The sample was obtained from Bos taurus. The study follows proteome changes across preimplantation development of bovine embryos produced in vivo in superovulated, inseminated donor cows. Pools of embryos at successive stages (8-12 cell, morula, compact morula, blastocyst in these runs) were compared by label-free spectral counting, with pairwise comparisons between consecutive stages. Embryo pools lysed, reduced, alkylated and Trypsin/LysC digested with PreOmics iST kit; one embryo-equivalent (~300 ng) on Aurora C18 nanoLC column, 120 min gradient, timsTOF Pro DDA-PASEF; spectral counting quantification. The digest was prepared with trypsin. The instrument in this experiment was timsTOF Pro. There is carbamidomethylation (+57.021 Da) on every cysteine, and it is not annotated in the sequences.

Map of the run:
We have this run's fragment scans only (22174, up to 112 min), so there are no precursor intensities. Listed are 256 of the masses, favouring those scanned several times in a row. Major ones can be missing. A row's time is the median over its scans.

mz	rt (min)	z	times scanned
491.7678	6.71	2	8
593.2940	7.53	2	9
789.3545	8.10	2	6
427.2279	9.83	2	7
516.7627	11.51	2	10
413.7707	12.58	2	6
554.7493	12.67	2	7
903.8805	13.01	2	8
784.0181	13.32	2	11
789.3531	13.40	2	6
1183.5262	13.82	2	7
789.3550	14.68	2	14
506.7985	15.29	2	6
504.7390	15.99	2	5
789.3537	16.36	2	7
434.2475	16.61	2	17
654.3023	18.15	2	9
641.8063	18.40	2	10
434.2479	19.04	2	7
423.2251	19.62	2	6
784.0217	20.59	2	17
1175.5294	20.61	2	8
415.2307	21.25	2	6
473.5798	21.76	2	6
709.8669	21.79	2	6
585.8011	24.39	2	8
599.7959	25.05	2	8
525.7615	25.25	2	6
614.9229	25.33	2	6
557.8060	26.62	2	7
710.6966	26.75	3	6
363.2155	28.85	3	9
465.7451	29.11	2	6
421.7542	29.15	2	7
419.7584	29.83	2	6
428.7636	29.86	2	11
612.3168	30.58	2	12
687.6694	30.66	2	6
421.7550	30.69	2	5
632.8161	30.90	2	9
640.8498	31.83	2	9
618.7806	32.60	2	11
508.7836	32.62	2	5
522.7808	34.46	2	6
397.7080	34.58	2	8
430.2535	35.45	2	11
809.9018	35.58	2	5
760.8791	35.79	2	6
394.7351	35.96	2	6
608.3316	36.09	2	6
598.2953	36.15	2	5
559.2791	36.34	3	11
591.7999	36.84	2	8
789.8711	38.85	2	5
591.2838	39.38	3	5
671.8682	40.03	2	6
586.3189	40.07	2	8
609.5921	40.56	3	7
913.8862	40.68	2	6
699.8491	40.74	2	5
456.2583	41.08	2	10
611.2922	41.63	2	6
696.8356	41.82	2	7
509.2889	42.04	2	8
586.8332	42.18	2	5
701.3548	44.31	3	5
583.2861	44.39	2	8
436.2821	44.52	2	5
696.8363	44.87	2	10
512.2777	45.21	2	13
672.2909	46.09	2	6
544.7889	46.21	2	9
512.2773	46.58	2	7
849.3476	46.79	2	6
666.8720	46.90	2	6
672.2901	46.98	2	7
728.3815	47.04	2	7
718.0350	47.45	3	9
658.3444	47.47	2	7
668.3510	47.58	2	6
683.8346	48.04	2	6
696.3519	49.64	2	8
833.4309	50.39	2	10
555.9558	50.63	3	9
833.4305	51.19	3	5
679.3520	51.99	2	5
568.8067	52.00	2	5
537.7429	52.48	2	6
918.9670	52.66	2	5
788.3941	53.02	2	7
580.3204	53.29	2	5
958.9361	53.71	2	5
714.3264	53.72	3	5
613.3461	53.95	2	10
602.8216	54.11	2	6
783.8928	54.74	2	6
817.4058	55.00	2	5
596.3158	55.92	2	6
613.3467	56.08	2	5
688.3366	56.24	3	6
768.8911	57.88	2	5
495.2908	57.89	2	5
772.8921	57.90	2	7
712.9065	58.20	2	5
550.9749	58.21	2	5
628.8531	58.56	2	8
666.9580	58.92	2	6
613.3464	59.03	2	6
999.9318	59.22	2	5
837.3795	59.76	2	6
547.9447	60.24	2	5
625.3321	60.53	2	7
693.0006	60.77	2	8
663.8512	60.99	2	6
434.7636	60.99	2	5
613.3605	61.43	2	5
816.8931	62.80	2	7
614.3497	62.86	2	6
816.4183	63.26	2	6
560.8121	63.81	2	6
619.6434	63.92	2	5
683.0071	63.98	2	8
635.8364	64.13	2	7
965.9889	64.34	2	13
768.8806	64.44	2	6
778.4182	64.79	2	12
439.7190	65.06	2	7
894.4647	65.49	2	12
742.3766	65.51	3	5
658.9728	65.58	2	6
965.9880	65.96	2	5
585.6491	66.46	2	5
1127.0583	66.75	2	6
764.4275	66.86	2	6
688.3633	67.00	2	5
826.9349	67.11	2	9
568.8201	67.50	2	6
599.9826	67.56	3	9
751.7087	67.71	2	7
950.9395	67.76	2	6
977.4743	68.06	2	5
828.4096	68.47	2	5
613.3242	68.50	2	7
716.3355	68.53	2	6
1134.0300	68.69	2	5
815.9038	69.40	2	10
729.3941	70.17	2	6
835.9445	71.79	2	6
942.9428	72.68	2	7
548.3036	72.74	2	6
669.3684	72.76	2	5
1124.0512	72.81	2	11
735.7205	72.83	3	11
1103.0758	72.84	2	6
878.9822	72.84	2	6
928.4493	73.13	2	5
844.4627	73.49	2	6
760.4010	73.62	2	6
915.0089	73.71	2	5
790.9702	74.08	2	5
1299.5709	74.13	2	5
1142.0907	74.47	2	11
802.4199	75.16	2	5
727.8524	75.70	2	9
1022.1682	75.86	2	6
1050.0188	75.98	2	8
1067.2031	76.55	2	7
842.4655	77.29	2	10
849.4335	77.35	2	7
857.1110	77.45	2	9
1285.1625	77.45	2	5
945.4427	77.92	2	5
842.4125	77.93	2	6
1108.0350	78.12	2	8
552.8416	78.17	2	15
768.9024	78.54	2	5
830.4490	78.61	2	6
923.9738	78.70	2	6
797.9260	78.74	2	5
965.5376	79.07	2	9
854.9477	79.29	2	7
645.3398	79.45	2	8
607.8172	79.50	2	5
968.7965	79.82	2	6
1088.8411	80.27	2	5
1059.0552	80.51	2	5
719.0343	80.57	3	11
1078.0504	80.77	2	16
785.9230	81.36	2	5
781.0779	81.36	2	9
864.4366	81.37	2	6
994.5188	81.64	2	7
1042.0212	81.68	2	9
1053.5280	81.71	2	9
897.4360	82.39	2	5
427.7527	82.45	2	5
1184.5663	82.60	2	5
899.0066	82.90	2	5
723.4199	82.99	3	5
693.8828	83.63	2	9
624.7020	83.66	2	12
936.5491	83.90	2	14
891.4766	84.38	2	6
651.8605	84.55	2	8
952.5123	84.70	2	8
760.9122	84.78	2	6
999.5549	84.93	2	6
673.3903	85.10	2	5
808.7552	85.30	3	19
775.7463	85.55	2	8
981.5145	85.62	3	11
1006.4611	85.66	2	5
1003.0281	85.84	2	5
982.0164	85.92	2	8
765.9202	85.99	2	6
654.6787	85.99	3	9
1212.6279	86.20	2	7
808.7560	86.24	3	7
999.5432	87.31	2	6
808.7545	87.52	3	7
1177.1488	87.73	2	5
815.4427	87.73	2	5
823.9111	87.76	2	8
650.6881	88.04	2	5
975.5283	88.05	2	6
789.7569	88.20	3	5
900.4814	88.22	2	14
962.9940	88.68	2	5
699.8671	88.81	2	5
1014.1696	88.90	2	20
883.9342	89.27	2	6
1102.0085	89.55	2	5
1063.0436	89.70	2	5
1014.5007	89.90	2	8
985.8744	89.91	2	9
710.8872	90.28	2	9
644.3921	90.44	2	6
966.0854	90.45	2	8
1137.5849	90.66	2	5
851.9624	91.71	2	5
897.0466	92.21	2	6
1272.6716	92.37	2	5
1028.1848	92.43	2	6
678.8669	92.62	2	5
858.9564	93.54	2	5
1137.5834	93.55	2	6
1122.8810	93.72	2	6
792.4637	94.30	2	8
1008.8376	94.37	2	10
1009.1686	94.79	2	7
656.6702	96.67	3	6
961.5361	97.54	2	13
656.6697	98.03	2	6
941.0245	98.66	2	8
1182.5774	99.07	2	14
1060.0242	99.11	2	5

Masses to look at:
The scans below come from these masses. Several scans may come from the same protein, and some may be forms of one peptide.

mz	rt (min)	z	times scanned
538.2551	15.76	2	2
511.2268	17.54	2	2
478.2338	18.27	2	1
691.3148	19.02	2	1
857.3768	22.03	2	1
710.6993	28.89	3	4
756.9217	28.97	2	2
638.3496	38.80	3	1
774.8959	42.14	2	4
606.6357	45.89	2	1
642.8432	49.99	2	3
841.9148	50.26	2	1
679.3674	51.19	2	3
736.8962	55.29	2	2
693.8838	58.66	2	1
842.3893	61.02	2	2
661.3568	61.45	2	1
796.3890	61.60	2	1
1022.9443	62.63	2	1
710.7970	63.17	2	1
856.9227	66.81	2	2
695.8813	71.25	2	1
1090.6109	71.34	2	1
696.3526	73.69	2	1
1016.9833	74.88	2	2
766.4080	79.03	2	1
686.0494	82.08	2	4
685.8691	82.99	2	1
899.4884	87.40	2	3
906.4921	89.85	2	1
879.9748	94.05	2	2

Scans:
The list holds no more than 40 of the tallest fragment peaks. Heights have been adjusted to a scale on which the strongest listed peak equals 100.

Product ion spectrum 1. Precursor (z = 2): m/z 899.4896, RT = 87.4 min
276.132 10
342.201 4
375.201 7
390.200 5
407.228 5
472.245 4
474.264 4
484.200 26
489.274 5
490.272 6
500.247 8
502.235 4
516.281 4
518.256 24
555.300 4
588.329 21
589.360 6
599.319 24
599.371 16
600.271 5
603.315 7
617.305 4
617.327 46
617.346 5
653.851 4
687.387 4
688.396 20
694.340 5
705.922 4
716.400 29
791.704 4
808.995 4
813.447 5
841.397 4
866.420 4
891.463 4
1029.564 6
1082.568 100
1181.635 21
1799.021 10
Annotated peaks: internal-FQ = 276.132 | internal-FQV = 375.201 | b3+ = 390.200 | internal-PGDVD = 484.200 | b4-H2O+ = 500.247 | b4+ = 518.256 | b5-H2O+ = 599.319 | y5+ = 599.371 | b5+ = 617.327 | a6+ = 688.396 | b6+ = 716.400 | b7+ = 813.447 | y10+ = 1082.568 | y11+ = 1181.635
Best candidate: ELFQVVPGDVDPLLEK, probability 0.90
Source protein: CMP-N-acetylneuraminate-beta-galactosamide-alpha-2,3-sialyltransferase 1 (ST3GAL1, A0AAF6DLT4)

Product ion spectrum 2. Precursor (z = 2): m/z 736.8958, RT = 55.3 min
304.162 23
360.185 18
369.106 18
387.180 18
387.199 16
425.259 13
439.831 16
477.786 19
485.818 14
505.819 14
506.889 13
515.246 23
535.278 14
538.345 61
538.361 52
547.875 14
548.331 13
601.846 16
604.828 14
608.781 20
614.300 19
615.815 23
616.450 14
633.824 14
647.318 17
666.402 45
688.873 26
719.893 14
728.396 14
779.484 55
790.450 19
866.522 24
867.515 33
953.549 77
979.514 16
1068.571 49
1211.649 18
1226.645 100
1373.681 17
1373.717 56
Annotated peaks: b3+ = 304.162 | b4-H2O+ = 387.199 | y3+ = 425.259 | y4+ = 538.345 | y11-H2O++ = 604.828 | y5+ = 666.402 | y6+ = 779.484 | y7+ = 866.522 | y8+ = 953.549 | y9+ = 1068.571 | y11+ = 1226.645 | y12+ = 1373.717
Best candidate: VFGTDSSLQIHLR, probability 0.99
Source protein: Sal-like protein 4 (SALL4, A0AAA9S6K0)

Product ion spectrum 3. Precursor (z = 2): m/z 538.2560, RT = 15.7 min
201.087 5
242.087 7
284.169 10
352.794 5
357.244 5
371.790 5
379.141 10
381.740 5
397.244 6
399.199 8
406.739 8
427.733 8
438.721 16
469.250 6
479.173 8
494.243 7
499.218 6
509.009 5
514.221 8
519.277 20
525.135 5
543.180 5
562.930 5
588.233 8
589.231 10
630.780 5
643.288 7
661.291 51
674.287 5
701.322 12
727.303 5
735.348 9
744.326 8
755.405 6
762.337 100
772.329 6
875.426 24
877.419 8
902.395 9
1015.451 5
Annotated peaks: b2+ = 201.087 | y2+ = 284.169 | y3+ = 399.199 | internal-TFDD = 479.173 | y4+ = 514.221 | y5-H2O+ = 643.288 | y5+ = 661.291 | y6-H2O+ = 744.326 | y6+ = 762.337 | y7+ = 875.426
Best candidate: AEITFDDHK, probability 0.99
Source protein: Filamin B (FLNB, E1BKX7)

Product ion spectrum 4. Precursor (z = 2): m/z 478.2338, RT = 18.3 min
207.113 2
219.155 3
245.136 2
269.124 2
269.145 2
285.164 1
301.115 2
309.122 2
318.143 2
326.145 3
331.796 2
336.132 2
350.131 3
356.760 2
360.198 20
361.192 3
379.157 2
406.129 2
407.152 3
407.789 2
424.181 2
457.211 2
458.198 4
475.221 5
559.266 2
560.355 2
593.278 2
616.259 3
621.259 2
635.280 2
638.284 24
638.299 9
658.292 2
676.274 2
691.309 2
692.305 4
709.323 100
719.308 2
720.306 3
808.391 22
Annotated peaks: y2-H2O+ = 285.164 | internal-DGQ = 301.115 | internal-AYD = 350.131 | y3+ = 360.198 | internal-AYDG = 407.152 | y4-H2O+ = 457.211 | y4-NH3+ = 458.198 | y4+ = 475.221 | y5-NH3+ = 621.259 | b6-H2O+ = 635.280 | y5+ = 638.284 | y6-H2O+ = 691.309 | y6+ = 709.323 | y7+ = 808.391
Best candidate: FVAYDGQR, probability 0.99
Source protein: Metalloendopeptidase (ASTL, A0AAA9SZV8)

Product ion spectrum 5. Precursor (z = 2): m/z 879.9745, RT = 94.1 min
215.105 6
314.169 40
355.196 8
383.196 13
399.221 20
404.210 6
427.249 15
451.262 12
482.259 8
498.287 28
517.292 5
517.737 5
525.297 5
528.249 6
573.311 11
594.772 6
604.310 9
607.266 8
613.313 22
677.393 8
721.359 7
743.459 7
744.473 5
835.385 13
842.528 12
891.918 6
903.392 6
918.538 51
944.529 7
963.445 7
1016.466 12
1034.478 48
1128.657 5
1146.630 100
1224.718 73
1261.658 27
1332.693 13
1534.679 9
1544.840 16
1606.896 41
Annotated peaks: b2+ = 215.105 | b3+ = 314.169 | internal-VLAD = 399.221 | b4+ = 427.249 | y3+ = 451.262 | b5+ = 498.287 | y9++ = 525.297 | b6+ = 613.313 | y8+ = 918.538 | y10+ = 1146.630 | y11+ = 1261.658 | y12+ = 1332.693 | y14+ = 1544.840
Best candidate: DVVLADPMPSLAVYLR, probability 0.99
Source protein: Dehydrogenase/reductase SDR family member 7B (DHRS7B, Q3T0R4)

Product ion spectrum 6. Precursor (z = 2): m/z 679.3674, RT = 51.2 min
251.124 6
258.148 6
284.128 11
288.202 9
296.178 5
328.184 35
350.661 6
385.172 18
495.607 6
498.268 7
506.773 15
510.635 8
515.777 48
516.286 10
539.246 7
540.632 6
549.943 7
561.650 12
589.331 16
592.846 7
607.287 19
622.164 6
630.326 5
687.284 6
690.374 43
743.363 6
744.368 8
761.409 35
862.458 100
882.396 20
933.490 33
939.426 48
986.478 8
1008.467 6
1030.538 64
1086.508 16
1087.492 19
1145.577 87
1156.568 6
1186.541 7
Annotated peaks: y2+ = 288.202 | b3+ = 328.184 | internal-DPAT = 385.172 | y10-H2O++ = 506.773 | y10++ = 515.777 | y5+ = 589.331 | y6+ = 690.374 | y7+ = 761.409 | y8+ = 862.458 | y9+ = 933.490 | y10+ = 1030.538 | y11+ = 1145.577
Best candidate: VIDPATATSVDLR, probability 0.99
Source protein: T-complex protein 1 subunit delta (CCT4, Q2T9X2)

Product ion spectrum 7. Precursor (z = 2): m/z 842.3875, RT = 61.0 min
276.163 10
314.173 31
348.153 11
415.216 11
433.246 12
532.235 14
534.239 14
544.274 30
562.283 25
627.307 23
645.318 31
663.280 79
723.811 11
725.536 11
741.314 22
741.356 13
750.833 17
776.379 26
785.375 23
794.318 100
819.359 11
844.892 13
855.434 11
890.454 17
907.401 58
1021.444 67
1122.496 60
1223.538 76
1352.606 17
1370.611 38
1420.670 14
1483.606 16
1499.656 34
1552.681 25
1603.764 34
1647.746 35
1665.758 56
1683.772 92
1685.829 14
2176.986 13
Annotated peaks: b3+ = 314.173 | internal-AEF = 348.153 | y4+ = 534.239 | b5-H2O+ = 544.274 | b5+ = 562.283 | b6-H2O+ = 645.318 | y5+ = 663.280 | y12-H2O++ = 741.314 | y6+ = 794.318 | b8+ = 890.454 | y7+ = 907.401 | y8+ = 1021.444 | y9+ = 1122.496 | y10+ = 1223.538 | y11-H2O+ = 1352.606 | y11+ = 1370.611 | y12+ = 1499.656 | y13-H2O+ = 1552.681 | precursor+ = 1683.772
Best candidate: IAEFTTNLMEEEEK, probability 0.99
Source protein: Myosin-9 (MYH9, F1MQ37)

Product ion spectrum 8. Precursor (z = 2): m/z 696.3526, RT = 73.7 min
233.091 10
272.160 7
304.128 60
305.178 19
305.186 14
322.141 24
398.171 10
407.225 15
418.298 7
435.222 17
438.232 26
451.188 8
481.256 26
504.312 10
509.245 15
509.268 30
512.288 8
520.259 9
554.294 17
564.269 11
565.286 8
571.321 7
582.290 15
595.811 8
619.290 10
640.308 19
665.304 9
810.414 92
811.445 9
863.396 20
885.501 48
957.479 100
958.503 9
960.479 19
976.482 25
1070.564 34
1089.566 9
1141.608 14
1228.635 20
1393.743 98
Annotated peaks: b2-H2O+ = 233.091 | internal-SAL = 272.160 | b3-H2O+ = 304.128 | b3+ = 322.141 | a4+ = 407.225 | b4+ = 435.222 | y4+ = 438.232 | y5+ = 509.268 | a5+ = 554.294 | b5+ = 582.290 | y6+ = 640.308 | y8+ = 810.414 | y9+ = 957.479 | y10+ = 1070.564 | y11+ = 1141.608 | y12+ = 1228.635
Best candidate: YSALFLGMAYGAK, probability 0.99
Source protein: ATP synthase F(0) complex subunit e, mitochondrial (ATP5ME, Q00361)

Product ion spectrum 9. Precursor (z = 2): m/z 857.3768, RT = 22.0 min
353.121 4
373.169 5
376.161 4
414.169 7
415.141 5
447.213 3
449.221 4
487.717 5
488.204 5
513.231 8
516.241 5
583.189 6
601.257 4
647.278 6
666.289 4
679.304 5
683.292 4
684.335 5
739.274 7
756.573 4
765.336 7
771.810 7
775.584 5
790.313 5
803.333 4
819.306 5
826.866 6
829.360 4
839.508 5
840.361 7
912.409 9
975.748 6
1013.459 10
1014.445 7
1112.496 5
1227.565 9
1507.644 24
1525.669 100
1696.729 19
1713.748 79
Annotated peaks: b4+ = 373.169 | y5+ = 447.213 | b5+ = 488.204 | internal-PSDNV = 513.231 | y6-H2O+ = 516.241 | y7-H2O+ = 679.304 | b7-H2O+ = 683.292 | y9+ = 912.409 | y10+ = 1013.459 | y15-H2O+ = 1507.644 | y15+ = 1525.669 | precursor+ = 1713.748
Best candidate: TSPSDNVTNTYSGDAGK, probability 0.90
Source protein: Rab3 GTPase-activating protein catalytic subunit (RAB3GAP1, A0A3Q1MFP2)

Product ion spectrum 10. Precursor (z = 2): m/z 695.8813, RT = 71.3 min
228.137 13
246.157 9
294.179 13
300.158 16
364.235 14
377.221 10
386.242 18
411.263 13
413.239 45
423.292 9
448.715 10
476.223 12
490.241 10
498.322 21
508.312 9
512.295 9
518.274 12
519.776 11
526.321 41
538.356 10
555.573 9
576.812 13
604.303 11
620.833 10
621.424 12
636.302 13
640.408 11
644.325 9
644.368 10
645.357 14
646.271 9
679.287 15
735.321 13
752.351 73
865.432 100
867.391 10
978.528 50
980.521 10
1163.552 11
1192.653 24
Annotated peaks: b3+ = 300.158 | b4+ = 413.239 | b5-H2O+ = 508.312 | b5+ = 526.321 | internal-PTLIL = 538.356 | y11++ = 645.357 | y6-NH3+ = 735.321 | y6+ = 752.351 | y7+ = 865.432 | y8+ = 978.528 | y10+ = 1192.653
Best candidate: TPTLILYGELDR, probability 0.99
Source protein: Protein ABHD14A (ABHD14A, E1BDS4)

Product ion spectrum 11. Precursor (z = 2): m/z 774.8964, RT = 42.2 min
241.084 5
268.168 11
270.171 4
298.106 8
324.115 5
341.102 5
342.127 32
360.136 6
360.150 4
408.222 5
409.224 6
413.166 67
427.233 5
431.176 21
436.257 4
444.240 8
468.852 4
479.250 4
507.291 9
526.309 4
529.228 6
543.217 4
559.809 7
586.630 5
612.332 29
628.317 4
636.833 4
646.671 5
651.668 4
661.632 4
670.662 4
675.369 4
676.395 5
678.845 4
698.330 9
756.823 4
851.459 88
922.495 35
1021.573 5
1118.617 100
Annotated peaks: b2-H2O+ = 241.084 | b3-H2O+ = 342.127 | b3+ = 360.136 | internal-PAAPA = 408.222 | b4-H2O+ = 413.166 | b4+ = 431.176 | internal-PVAPA = 436.257 | y4+ = 444.240 | internal-PVAPAA = 507.291 | y12++ = 559.809 | y6+ = 612.332 | b7+ = 698.330 | y9+ = 851.459 | y10+ = 922.495 | y11+ = 1021.573 | y12+ = 1118.617
Best candidate: (ac)-SETAPVAPAAPAPAEK, probability 0.90
Source protein: Histone H1.3 (H1-3, A7MAZ5)

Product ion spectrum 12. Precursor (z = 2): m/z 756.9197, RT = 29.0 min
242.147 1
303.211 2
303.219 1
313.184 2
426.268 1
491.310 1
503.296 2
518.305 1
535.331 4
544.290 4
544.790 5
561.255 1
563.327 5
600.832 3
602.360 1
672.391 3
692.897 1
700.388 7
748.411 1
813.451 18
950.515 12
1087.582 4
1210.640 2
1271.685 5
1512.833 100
Annotated peaks: b3+ = 242.147 | y2+ = 303.211 | b4+ = 313.184 | b5+ = 426.268 | y4+ = 503.296 | a6+ = 535.331 | y9++ = 544.290 | y9++ isotope = 544.790 | b6+ = 563.327 | y10++ = 600.832 | y5+ = 602.360 | a7+ = 672.391 | y12++ = 692.897 | b7+ = 700.388 | precursor-NH3++ = 748.411 | y7+ = 813.451 | y8+ = 950.515 | y9+ = 1087.582 | b12+ = 1210.640 | y11+ = 1271.685 | precursor+ = 1512.833
Best candidate: GAIAIHHPNVAEKR, probability 0.99
Source protein: Protease 1 (P15636, Achromobacter lyticus), a common contaminant

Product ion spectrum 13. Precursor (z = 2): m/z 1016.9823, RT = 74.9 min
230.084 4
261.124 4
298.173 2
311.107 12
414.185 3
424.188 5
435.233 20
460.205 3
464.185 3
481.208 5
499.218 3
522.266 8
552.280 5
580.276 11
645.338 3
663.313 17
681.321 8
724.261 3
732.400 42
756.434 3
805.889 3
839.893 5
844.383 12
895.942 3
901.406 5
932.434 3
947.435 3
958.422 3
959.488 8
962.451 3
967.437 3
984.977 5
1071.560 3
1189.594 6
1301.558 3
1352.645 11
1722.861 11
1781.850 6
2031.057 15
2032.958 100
Annotated peaks: internal-M(ox)I = 261.124 | internal-PLS = 298.173 | b2+ = 311.107 | b3+ = 424.188 | y3+ = 435.233 | b4+ = 481.208 | y4+ = 522.266 | a5+ = 552.280 | b5+ = 580.276 | b6-H2O+ = 663.313 | b6+ = 681.321 | y6+ = 732.400 | b7+ = 844.383 | b8+ = 901.406 | b9+ = 958.422 | precursor-CH4SO++ = 984.977 | y11+ = 1189.594 | b12+ = 1301.558 | y12+ = 1352.645 | y16+ = 1722.861 | precursor+ = 2032.958
Best candidate: YM(ox)IGVTYGGDDIPLSPYR, probability 0.99
Source protein: Filamin B (FLNB, E1BKX7)

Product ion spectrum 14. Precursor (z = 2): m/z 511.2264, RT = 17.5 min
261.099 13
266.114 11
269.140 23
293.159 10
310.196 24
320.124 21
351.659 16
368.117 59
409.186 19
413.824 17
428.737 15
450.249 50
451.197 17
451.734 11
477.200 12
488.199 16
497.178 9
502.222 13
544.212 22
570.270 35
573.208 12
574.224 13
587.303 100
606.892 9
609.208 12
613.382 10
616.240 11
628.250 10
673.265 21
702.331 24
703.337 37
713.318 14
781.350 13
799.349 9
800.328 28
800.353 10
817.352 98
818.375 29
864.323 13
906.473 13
Annotated peaks: b3+ = 320.124 | internal-DDH = 368.117 | y6++ = 409.186 | y3+ = 450.249 | precursor-H2O++ = 502.222 | y4-NH3+ = 570.270 | y4+ = 587.303 | y5+ = 702.331 | y6-H2O+ = 799.349 | y6-NH3+ = 800.328 | y6+ = 817.352
Best candidate: GFDDHFQR, probability 0.99
Source protein: Glypican-1 (GPC1, G3X745)

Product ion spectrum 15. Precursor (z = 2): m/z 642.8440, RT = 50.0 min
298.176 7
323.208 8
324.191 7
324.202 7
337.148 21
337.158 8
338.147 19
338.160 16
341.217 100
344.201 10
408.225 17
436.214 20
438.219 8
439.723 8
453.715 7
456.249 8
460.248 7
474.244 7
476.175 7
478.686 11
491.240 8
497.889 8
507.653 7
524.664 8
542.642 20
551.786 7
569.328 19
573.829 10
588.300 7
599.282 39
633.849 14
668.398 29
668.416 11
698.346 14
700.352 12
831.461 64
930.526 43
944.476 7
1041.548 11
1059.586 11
Annotated peaks: y3-H2O+ = 323.208 | y3-NH3+ = 324.191 | b3-H2O+ = 337.148 | y3+ = 341.217 | b4-H2O+ = 436.214 | y4+ = 456.249 | y5+ = 569.328 | b5-H2O+ = 599.282 | precursor-H2O++ = 633.849 | y6+ = 668.398 | b6-H2O+ = 698.346 | y7+ = 831.461 | y8+ = 930.526 | b8+ = 944.476 | y9-NH3+ = 1041.548
Best candidate: EPQVYVLDPPK, probability 0.99
Source protein: Ig-like domain-containing protein (A0AAA9T0J6)

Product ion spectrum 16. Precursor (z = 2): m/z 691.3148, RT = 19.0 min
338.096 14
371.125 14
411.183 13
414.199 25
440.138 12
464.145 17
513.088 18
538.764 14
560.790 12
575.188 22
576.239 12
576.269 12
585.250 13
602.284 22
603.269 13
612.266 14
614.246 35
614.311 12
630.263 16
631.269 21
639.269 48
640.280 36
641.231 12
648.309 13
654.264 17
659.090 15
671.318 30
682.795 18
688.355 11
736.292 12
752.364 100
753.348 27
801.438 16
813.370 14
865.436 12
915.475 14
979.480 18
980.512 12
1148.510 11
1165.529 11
Annotated peaks: b6-H2O+ = 612.266 | b6+ = 630.263 | y6+ = 639.269 | precursor-NH3++ = 682.795 | y7-CH4SO+ = 688.355 | y7+ = 752.364 | y8-CH4SO+ = 801.438 | b8-NH3+ = 813.370 | y8+ = 865.436 | y9-CH4SO+ = 915.475 | y9+ = 979.480 | y11-NH3+ = 1148.510 | y11+ = 1165.529
Best candidate: SEGENIISSNM(ox)GK, probability 0.90
Source protein: Coatomer subunit delta (ARCN1, P53619)

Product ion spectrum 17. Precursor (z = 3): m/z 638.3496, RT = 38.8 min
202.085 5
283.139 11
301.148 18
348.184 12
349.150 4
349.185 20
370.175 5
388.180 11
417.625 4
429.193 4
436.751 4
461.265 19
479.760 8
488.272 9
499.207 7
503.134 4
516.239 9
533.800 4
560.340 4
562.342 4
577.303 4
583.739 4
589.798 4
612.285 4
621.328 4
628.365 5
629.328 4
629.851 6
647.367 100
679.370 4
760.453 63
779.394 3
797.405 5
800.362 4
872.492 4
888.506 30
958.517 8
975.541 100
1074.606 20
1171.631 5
Annotated peaks: nothing assigned
Best candidate: none found

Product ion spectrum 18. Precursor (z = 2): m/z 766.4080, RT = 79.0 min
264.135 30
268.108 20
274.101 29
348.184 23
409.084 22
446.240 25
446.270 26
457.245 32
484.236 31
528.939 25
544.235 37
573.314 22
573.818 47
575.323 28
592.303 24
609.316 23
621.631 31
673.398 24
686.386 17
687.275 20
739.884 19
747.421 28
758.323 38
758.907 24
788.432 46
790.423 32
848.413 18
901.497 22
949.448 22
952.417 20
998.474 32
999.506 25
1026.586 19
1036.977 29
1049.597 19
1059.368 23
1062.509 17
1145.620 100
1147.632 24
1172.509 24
Annotated peaks: b3+ = 274.101 | y4+ = 446.270 | b5+ = 484.236 | y10++ = 573.314 | y6+ = 673.398 | y7+ = 788.432 | y8+ = 901.497 | y10+ = 1145.620
Best candidate: SADLPFLDVQVTAR, probability 0.99
Source protein: GRIP and coiled-coil domain containing 2 (GCC2, E1BB16)

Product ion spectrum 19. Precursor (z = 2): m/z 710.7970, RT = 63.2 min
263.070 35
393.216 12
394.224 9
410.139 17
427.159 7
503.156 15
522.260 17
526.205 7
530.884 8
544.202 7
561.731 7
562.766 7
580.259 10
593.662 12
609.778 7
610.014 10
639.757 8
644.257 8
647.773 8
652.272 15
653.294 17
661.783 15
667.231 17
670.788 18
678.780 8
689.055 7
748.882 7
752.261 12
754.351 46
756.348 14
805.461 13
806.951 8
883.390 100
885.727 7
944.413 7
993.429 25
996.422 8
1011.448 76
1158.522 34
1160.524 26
Annotated peaks: b2+ = 263.070 | y3+ = 393.216 | b3+ = 410.139 | y4+ = 522.260 | y10++ = 653.294 | b5+ = 667.231 | y6+ = 754.351 | y7+ = 883.390 | y8-H2O+ = 993.429 | y8+ = 1011.448 | y9+ = 1158.522
Best candidate: DM(ox)FQETMEAFR, probability 0.99
Source protein: Myosin-9 (MYH9, F1MQ37)

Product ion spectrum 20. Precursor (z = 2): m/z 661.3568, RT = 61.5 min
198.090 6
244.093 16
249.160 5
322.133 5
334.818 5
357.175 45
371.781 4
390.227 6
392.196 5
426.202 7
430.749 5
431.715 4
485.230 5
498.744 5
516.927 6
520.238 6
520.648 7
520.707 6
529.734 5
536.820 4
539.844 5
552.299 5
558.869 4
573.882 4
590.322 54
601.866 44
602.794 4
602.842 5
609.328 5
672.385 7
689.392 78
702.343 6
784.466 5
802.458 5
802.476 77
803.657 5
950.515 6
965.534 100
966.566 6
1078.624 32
Annotated peaks: b2+ = 244.093 | b3+ = 357.175 | b4+ = 520.238 | y5+ = 590.322 | y6+ = 689.392 | y7-H2O+ = 784.466 | y7+ = 802.476 | y8+ = 965.534 | y9+ = 1078.624
Best candidate: NELYLVSLSQR, probability 0.99
Source protein: GRIP and coiled-coil domain containing 2 (GCC2, E1BB16)

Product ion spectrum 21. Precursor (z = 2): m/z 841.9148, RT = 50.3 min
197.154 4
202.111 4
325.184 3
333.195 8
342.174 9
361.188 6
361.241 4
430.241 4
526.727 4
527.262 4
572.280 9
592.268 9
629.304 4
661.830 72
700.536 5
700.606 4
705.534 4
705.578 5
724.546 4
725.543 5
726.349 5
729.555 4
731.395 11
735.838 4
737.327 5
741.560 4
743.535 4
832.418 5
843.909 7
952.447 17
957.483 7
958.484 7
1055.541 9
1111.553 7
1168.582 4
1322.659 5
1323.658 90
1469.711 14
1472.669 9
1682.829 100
Annotated peaks: b4+ = 361.188 | y3+ = 361.241 | b7+ = 572.280 | b8+ = 629.304 | y14++ = 661.830 | b9+ = 726.349 | y7+ = 731.395 | b11+ = 952.447 | y9+ = 957.483 | y9+ isotope = 958.484 | y11+ = 1111.553 | y12+ = 1168.582 | y14+ = 1322.659 | y15+ = 1469.711 | precursor+ = 1682.829
Best candidate: VGGFPGGGPPEPGSETLK, probability 0.90
Source protein: Sal-like protein 4 (SALL4, A0AAA9S6K0)

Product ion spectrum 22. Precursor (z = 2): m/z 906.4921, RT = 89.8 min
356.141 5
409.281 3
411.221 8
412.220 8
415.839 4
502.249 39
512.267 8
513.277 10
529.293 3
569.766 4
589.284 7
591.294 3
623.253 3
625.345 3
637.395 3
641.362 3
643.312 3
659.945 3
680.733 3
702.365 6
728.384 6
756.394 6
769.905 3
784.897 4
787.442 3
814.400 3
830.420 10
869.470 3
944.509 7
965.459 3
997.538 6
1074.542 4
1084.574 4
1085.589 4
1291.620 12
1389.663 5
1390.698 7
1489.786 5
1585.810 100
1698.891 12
Annotated peaks: internal-PEE = 356.141 | internal-LPVV = 409.281 | internal-PVVD = 411.221 | y4+ = 502.249 | internal-PVVDT = 512.267 | y5+ = 589.284 | b6+ = 637.395 | internal-PVVDTM = 643.312 | y6+ = 702.365 | y14-NH3++ = 784.897 | y7+ = 830.420 | b8+ = 869.470 | y9+ = 1074.542 | y14+ = 1585.810 | y15+ = 1698.891
Best candidate: LLPVVDTMLQLSPEEK, probability 0.99
Source protein: GRIP and coiled-coil domain containing 2 (GCC2, E1BB16)

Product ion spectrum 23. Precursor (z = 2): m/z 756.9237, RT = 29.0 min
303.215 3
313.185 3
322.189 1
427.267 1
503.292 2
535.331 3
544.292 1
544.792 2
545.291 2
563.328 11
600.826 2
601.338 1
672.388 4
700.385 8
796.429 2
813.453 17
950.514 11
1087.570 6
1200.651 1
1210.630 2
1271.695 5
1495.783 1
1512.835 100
Same precursor as scan 12 and at about the same time. Recurring here: that scan's y2+, y4+, y7+, y8+, y9+, y9++, y10++ and y11+.
Annotated peaks: y2+ = 303.215 | b4+ = 313.185 | internal-AIH = 322.189 | y4+ = 503.292 | a6+ = 535.331 | y9++ = 544.292 | b6+ = 563.328 | y10++ = 600.826 | a7+ = 672.388 | b7+ = 700.385 | y7-NH3+ = 796.429 | y7+ = 813.453 | y8+ = 950.514 | y9+ = 1087.570 | y10+ = 1200.651 | b12+ = 1210.630 | y11+ = 1271.695 | precursor+ = 1512.835
Best candidate: GAIAIHHPNVAEKR, probability 0.99
Source protein: Protease 1 (P15636, Achromobacter lyticus), a common contaminant

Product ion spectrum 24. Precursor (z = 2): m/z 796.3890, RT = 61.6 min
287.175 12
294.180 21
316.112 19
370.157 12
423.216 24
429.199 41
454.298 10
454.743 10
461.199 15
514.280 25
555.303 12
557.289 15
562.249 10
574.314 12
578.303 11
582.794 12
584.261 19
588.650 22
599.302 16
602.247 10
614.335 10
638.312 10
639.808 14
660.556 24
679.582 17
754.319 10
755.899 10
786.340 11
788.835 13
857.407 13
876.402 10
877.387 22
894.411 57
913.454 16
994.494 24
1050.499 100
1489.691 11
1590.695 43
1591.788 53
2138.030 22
Annotated peaks: y2+ = 294.180 | internal-AED = 316.112 | y3+ = 423.216 | b4+ = 429.199 | b6+ = 599.302 | y11++ = 639.808 | y7-H2O+ = 876.402 | y7-NH3+ = 877.387 | y7+ = 894.411 | y9+ = 1050.499
Best candidate: LAEDLGVQEDVEFK, probability 0.99
Source protein: GDP-Man:Man(3)GlcNAc(2)-PP-Dol alpha-1,2-mannosyltransferase (ALG11, A0AAA9T257)

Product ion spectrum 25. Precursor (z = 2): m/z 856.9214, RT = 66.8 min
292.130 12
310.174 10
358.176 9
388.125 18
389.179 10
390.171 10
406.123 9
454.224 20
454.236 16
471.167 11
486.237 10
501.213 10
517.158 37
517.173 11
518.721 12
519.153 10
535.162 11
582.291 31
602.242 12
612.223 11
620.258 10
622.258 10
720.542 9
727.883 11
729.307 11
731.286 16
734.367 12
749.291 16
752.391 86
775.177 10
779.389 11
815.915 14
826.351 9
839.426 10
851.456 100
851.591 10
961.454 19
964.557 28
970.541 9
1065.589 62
Annotated peaks: internal-QY = 292.130 | b3+ = 406.123 | y4+ = 454.224 | b4-CH4SO+ = 471.167 | b4-H2O+ = 517.158 | b4+ = 535.162 | y5+ = 582.291 | y13++ = 727.883 | b6-H2O+ = 731.286 | b6+ = 749.291 | y7+ = 752.391 | y8+ = 851.456 | b8+ = 961.454 | y9+ = 964.557 | y10+ = 1065.589
Best candidate: EEM(ox)ELTLVGLQYSGK, probability 0.99
Source protein: ADP-ribosylation factor-like protein 8B (ARL8B, Q2KI07)

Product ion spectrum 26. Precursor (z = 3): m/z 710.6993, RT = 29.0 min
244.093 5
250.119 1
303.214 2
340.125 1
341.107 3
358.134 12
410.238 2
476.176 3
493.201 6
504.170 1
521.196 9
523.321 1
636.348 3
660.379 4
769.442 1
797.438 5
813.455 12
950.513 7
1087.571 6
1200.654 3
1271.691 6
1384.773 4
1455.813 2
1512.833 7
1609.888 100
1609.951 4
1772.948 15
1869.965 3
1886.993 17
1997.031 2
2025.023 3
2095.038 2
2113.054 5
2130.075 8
Relative to scan 23, this peptide measures about 617.24 Da heavier. Shared peaks include that scan's y2+, y7+, y8+, y9+, y10+ and y11+.
Annotated peaks: b2+ = 244.093 | y2+ = 303.214 | b3-H2O+ = 340.125 | b3-NH3+ = 341.107 | b3+ = 358.134 | internal-PGAIA = 410.238 | a4+ = 493.201 | b4-NH3+ = 504.170 | b4+ = 521.196 | internal-PGAIAI = 523.321 | y11++ = 636.348 | y7+ = 813.455 | y8+ = 950.513 | y9+ = 1087.571 | y10+ = 1200.654 | y11+ = 1271.691 | y12+ = 1384.773 | y13+ = 1455.813 | y14+ = 1512.833 | y15+ = 1609.888 | y16+ = 1772.948 | y17-NH3+ = 1869.965 | y17+ = 1886.993 | y18-H2O+ = 1997.031 | precursor+ = 2130.075
Best candidate: DQNYPGAIAIHHPNVAEKR, probability 0.99
Source protein: Protease 1 (P15636, Achromobacter lyticus), a common contaminant

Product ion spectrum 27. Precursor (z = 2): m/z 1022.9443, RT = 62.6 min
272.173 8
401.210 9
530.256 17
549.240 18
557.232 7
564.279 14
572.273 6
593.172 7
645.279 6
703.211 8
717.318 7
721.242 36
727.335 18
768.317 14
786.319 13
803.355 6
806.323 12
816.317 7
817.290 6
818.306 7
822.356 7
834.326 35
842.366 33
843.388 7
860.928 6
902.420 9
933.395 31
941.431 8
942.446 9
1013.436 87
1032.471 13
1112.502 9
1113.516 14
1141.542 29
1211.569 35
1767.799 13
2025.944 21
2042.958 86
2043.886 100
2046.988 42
Annotated peaks: y4+ = 549.240 | b6+ = 721.242 | b7-H2O+ = 816.317 | b7+ = 834.326 | b8+ = 933.395 | y8+ = 1013.436 | b9+ = 1032.471 | y9+ = 1112.502 | y10+ = 1211.569
Best candidate: TDM(ox)DNQIVVSDYVQMDR, probability 0.90
Source protein: T-complex protein 1 subunit delta (CCT4, Q2T9X2)
Likely interfering peptide: VSNTQDASVSIVDYYEPR [z=2] - y2+ = 272.173 | y3+ = 401.210 | b5+ = 530.256 | y4+ = 564.279 | b6+ = 645.279 | y5+ = 727.335 | b8+ = 803.355 | y6+ = 842.366 | b9+ = 902.420 | y7+ = 941.431 | y9+ = 1141.542

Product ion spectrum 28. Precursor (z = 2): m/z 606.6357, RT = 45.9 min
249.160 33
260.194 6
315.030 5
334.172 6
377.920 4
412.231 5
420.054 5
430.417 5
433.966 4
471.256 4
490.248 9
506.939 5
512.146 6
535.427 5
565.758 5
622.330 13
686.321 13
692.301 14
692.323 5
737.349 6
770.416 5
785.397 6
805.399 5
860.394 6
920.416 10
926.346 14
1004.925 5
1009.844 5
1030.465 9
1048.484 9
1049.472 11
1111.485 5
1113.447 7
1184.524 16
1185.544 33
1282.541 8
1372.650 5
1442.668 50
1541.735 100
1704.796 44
Annotated peaks: nothing assigned
Best candidate: no confident match

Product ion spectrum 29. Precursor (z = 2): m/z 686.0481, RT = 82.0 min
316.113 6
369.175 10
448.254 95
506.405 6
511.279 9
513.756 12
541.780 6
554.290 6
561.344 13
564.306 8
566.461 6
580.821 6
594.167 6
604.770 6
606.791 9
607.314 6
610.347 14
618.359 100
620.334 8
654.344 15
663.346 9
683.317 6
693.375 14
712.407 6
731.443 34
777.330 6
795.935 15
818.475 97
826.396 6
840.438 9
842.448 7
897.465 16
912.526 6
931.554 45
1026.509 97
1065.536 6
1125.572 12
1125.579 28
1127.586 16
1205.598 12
Annotated peaks: nothing assigned
Best candidate: not identified
A peptide near this m/z would explain some peaks: KLPGDVTEGEVISLGLPFGK [z=3] - y4+ = 448.254 | y6+ = 618.359 | y7+ = 731.443 | y8+ = 818.475 | b9+ = 897.465 | b10+ = 1026.509 | b11+ = 1125.579

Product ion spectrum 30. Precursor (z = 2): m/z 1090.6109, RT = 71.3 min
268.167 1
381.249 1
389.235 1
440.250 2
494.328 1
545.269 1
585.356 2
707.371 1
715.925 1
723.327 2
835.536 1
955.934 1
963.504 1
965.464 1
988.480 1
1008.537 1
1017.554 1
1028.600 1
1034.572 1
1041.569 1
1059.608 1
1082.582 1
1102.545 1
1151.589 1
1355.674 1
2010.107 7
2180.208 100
Annotated peaks: b3+ = 268.167 | b4+ = 381.249 | y3+ = 389.235 | b5+ = 494.328 | y5+ = 585.356 | b19-H2O++ = 1008.537 | b19++ = 1017.554 | y9+ = 1028.600 | y18+ = 2010.107 | precursor+ = 2180.208
Best candidate: IGPILDNSTLQSEVKPVLEK, probability 0.90
Source protein: Serine/threonine-protein phosphatase 2A 65 kDa regulatory subunit A alpha isoform (PPP2R1A, Q32PI5)

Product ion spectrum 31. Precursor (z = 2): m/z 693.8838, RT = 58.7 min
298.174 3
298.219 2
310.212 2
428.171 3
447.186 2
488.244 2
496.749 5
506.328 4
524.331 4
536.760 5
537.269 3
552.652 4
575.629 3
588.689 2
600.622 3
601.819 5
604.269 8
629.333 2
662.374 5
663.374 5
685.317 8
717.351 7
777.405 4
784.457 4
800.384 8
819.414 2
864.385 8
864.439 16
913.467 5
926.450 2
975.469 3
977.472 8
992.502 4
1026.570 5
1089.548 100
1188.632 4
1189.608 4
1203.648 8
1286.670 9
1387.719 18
Annotated peaks: y9-NH3++ = 488.244 | y9++ = 496.749 | y10-NH3++ = 536.760 | y11++ = 601.819 | y6+ = 662.374 | y7+ = 777.405 | y8+ = 864.439 | y9-NH3+ = 975.469 | y9+ = 992.502 | y10+ = 1089.548
Best candidate: LALPQSDSSLLSR, probability 0.99
Source protein: HEAT repeat-containing protein 1 (HEATR1, F1MDU9)
Likely interfering peptide: TPVLLM(ox)LGQEDR [z=2] - b3+ = 298.174 | y5+ = 604.269 | y6+ = 717.351 | b7+ = 784.457 | y7+ = 864.385 | y8+ = 977.472 | y11+ = 1286.670

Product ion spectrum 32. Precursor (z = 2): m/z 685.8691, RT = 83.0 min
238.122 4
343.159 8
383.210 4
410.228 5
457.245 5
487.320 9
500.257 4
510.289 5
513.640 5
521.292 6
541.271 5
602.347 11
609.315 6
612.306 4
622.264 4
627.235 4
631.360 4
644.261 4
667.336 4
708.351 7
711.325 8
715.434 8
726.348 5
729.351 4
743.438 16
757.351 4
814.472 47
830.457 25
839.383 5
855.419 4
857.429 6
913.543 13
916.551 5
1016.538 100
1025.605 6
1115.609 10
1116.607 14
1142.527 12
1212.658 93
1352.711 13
Annotated peaks: b3-H2O+ = 238.122 | internal-LDN = 343.159 | y4+ = 487.320 | y8-NH3++ = 500.257 | b5+ = 541.271 | y5+ = 602.347 | y6+ = 715.434 | y7+ = 830.457 | y8+ = 1016.538 | y9+ = 1115.609 | y9+ isotope = 1116.607 | y10+ = 1212.658
Best candidate: GTPVWDLDNILK, probability 0.99
Source protein: Sulfhydryl oxidase (QSOX1, F1MM32)

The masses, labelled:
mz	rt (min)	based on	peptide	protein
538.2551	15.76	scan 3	AEITFDDHK	FLNB
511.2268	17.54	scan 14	GFDDHFQR	GPC1
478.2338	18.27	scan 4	FVAYDGQR	ASTL
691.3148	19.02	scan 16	SEGENIISSNM(ox)GK	ARCN1
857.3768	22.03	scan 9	TSPSDNVTNTYSGDAGK	RAB3GAP1
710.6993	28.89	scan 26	DQNYPGAIAIHHPNVAEKR	Protease 1 (P15636) of Achromobacter lyticus, a contaminant
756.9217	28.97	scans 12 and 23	GAIAIHHPNVAEKR	Protease 1 (P15636) of Achromobacter lyticus, a contaminant
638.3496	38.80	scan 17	unlabelled	-
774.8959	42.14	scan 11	(ac)-SETAPVAPAAPAPAEK	H1-3
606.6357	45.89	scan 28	unlabelled	-
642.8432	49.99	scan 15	EPQVYVLDPPK	Ig-like domain-containing protein (A0AAA9T0J6)
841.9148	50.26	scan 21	VGGFPGGGPPEPGSETLK	SALL4
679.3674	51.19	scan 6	VIDPATATSVDLR	CCT4
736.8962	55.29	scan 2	VFGTDSSLQIHLR	SALL4
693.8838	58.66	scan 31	LALPQSDSSLLSR	HEATR1
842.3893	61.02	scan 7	IAEFTTNLMEEEEK	MYH9
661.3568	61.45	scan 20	NELYLVSLSQR	GCC2
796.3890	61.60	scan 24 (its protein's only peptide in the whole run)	LAEDLGVQEDVEFK	ALG11 (rests on one peptide)
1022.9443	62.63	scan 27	TDM(ox)DNQIVVSDYVQMDR	CCT4
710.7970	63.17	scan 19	DM(ox)FQETMEAFR	MYH9
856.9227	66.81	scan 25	EEM(ox)ELTLVGLQYSGK	ARL8B
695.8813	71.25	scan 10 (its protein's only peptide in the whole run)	TPTLILYGELDR	ABHD14A (rests on one peptide)
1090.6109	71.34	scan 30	IGPILDNSTLQSEVKPVLEK	PPP2R1A
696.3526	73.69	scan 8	YSALFLGMAYGAK	ATP5ME
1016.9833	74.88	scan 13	YM(ox)IGVTYGGDDIPLSPYR	FLNB
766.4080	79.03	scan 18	SADLPFLDVQVTAR	GCC2
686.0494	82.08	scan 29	unlabelled	-
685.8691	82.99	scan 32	GTPVWDLDNILK	QSOX1
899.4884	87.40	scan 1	ELFQVVPGDVDPLLEK	ST3GAL1
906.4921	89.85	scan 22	LLPVVDTMLQLSPEEK	GCC2
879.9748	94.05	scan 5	DVVLADPMPSLAVYLR	DHRS7B

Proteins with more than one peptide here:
- Scans 2 and 21: 2 peptides of Sal-like protein 4 (SALL4, A0AAA9S6K0). These scans cover residues 427-439 and 573-590 of its 1095 residues.
- Scans 3 and 13: 2 peptides of Filamin B (FLNB, E1BKX7). These scans cover residues 1619-1636 and 2267-2275 of its 2633 residues.
- Scans 6 and 27: 2 peptides of T-complex protein 1 subunit delta (CCT4, Q2T9X2). These scans cover residues 197-209 and 261-277 of its 542 residues.
- Scans 7 and 19: 2 peptides of Myosin-9 (MYH9, F1MQ37). These scans cover residues 317-327 and 1001-1014 of its 1965 residues.
- Scans 12, 23 and 26: 2 peptides of Protease 1 (P15636, Achromobacter lyticus), a common contaminant. These scans cover residues 343-361 of its 653 residues.
- Scans 18, 20 and 22: 3 peptides of GRIP and coiled-coil domain containing 2 (GCC2, E1BB16). These scans cover residues 565-575, 1499-1512 and 1638-1653 of its 1684 residues.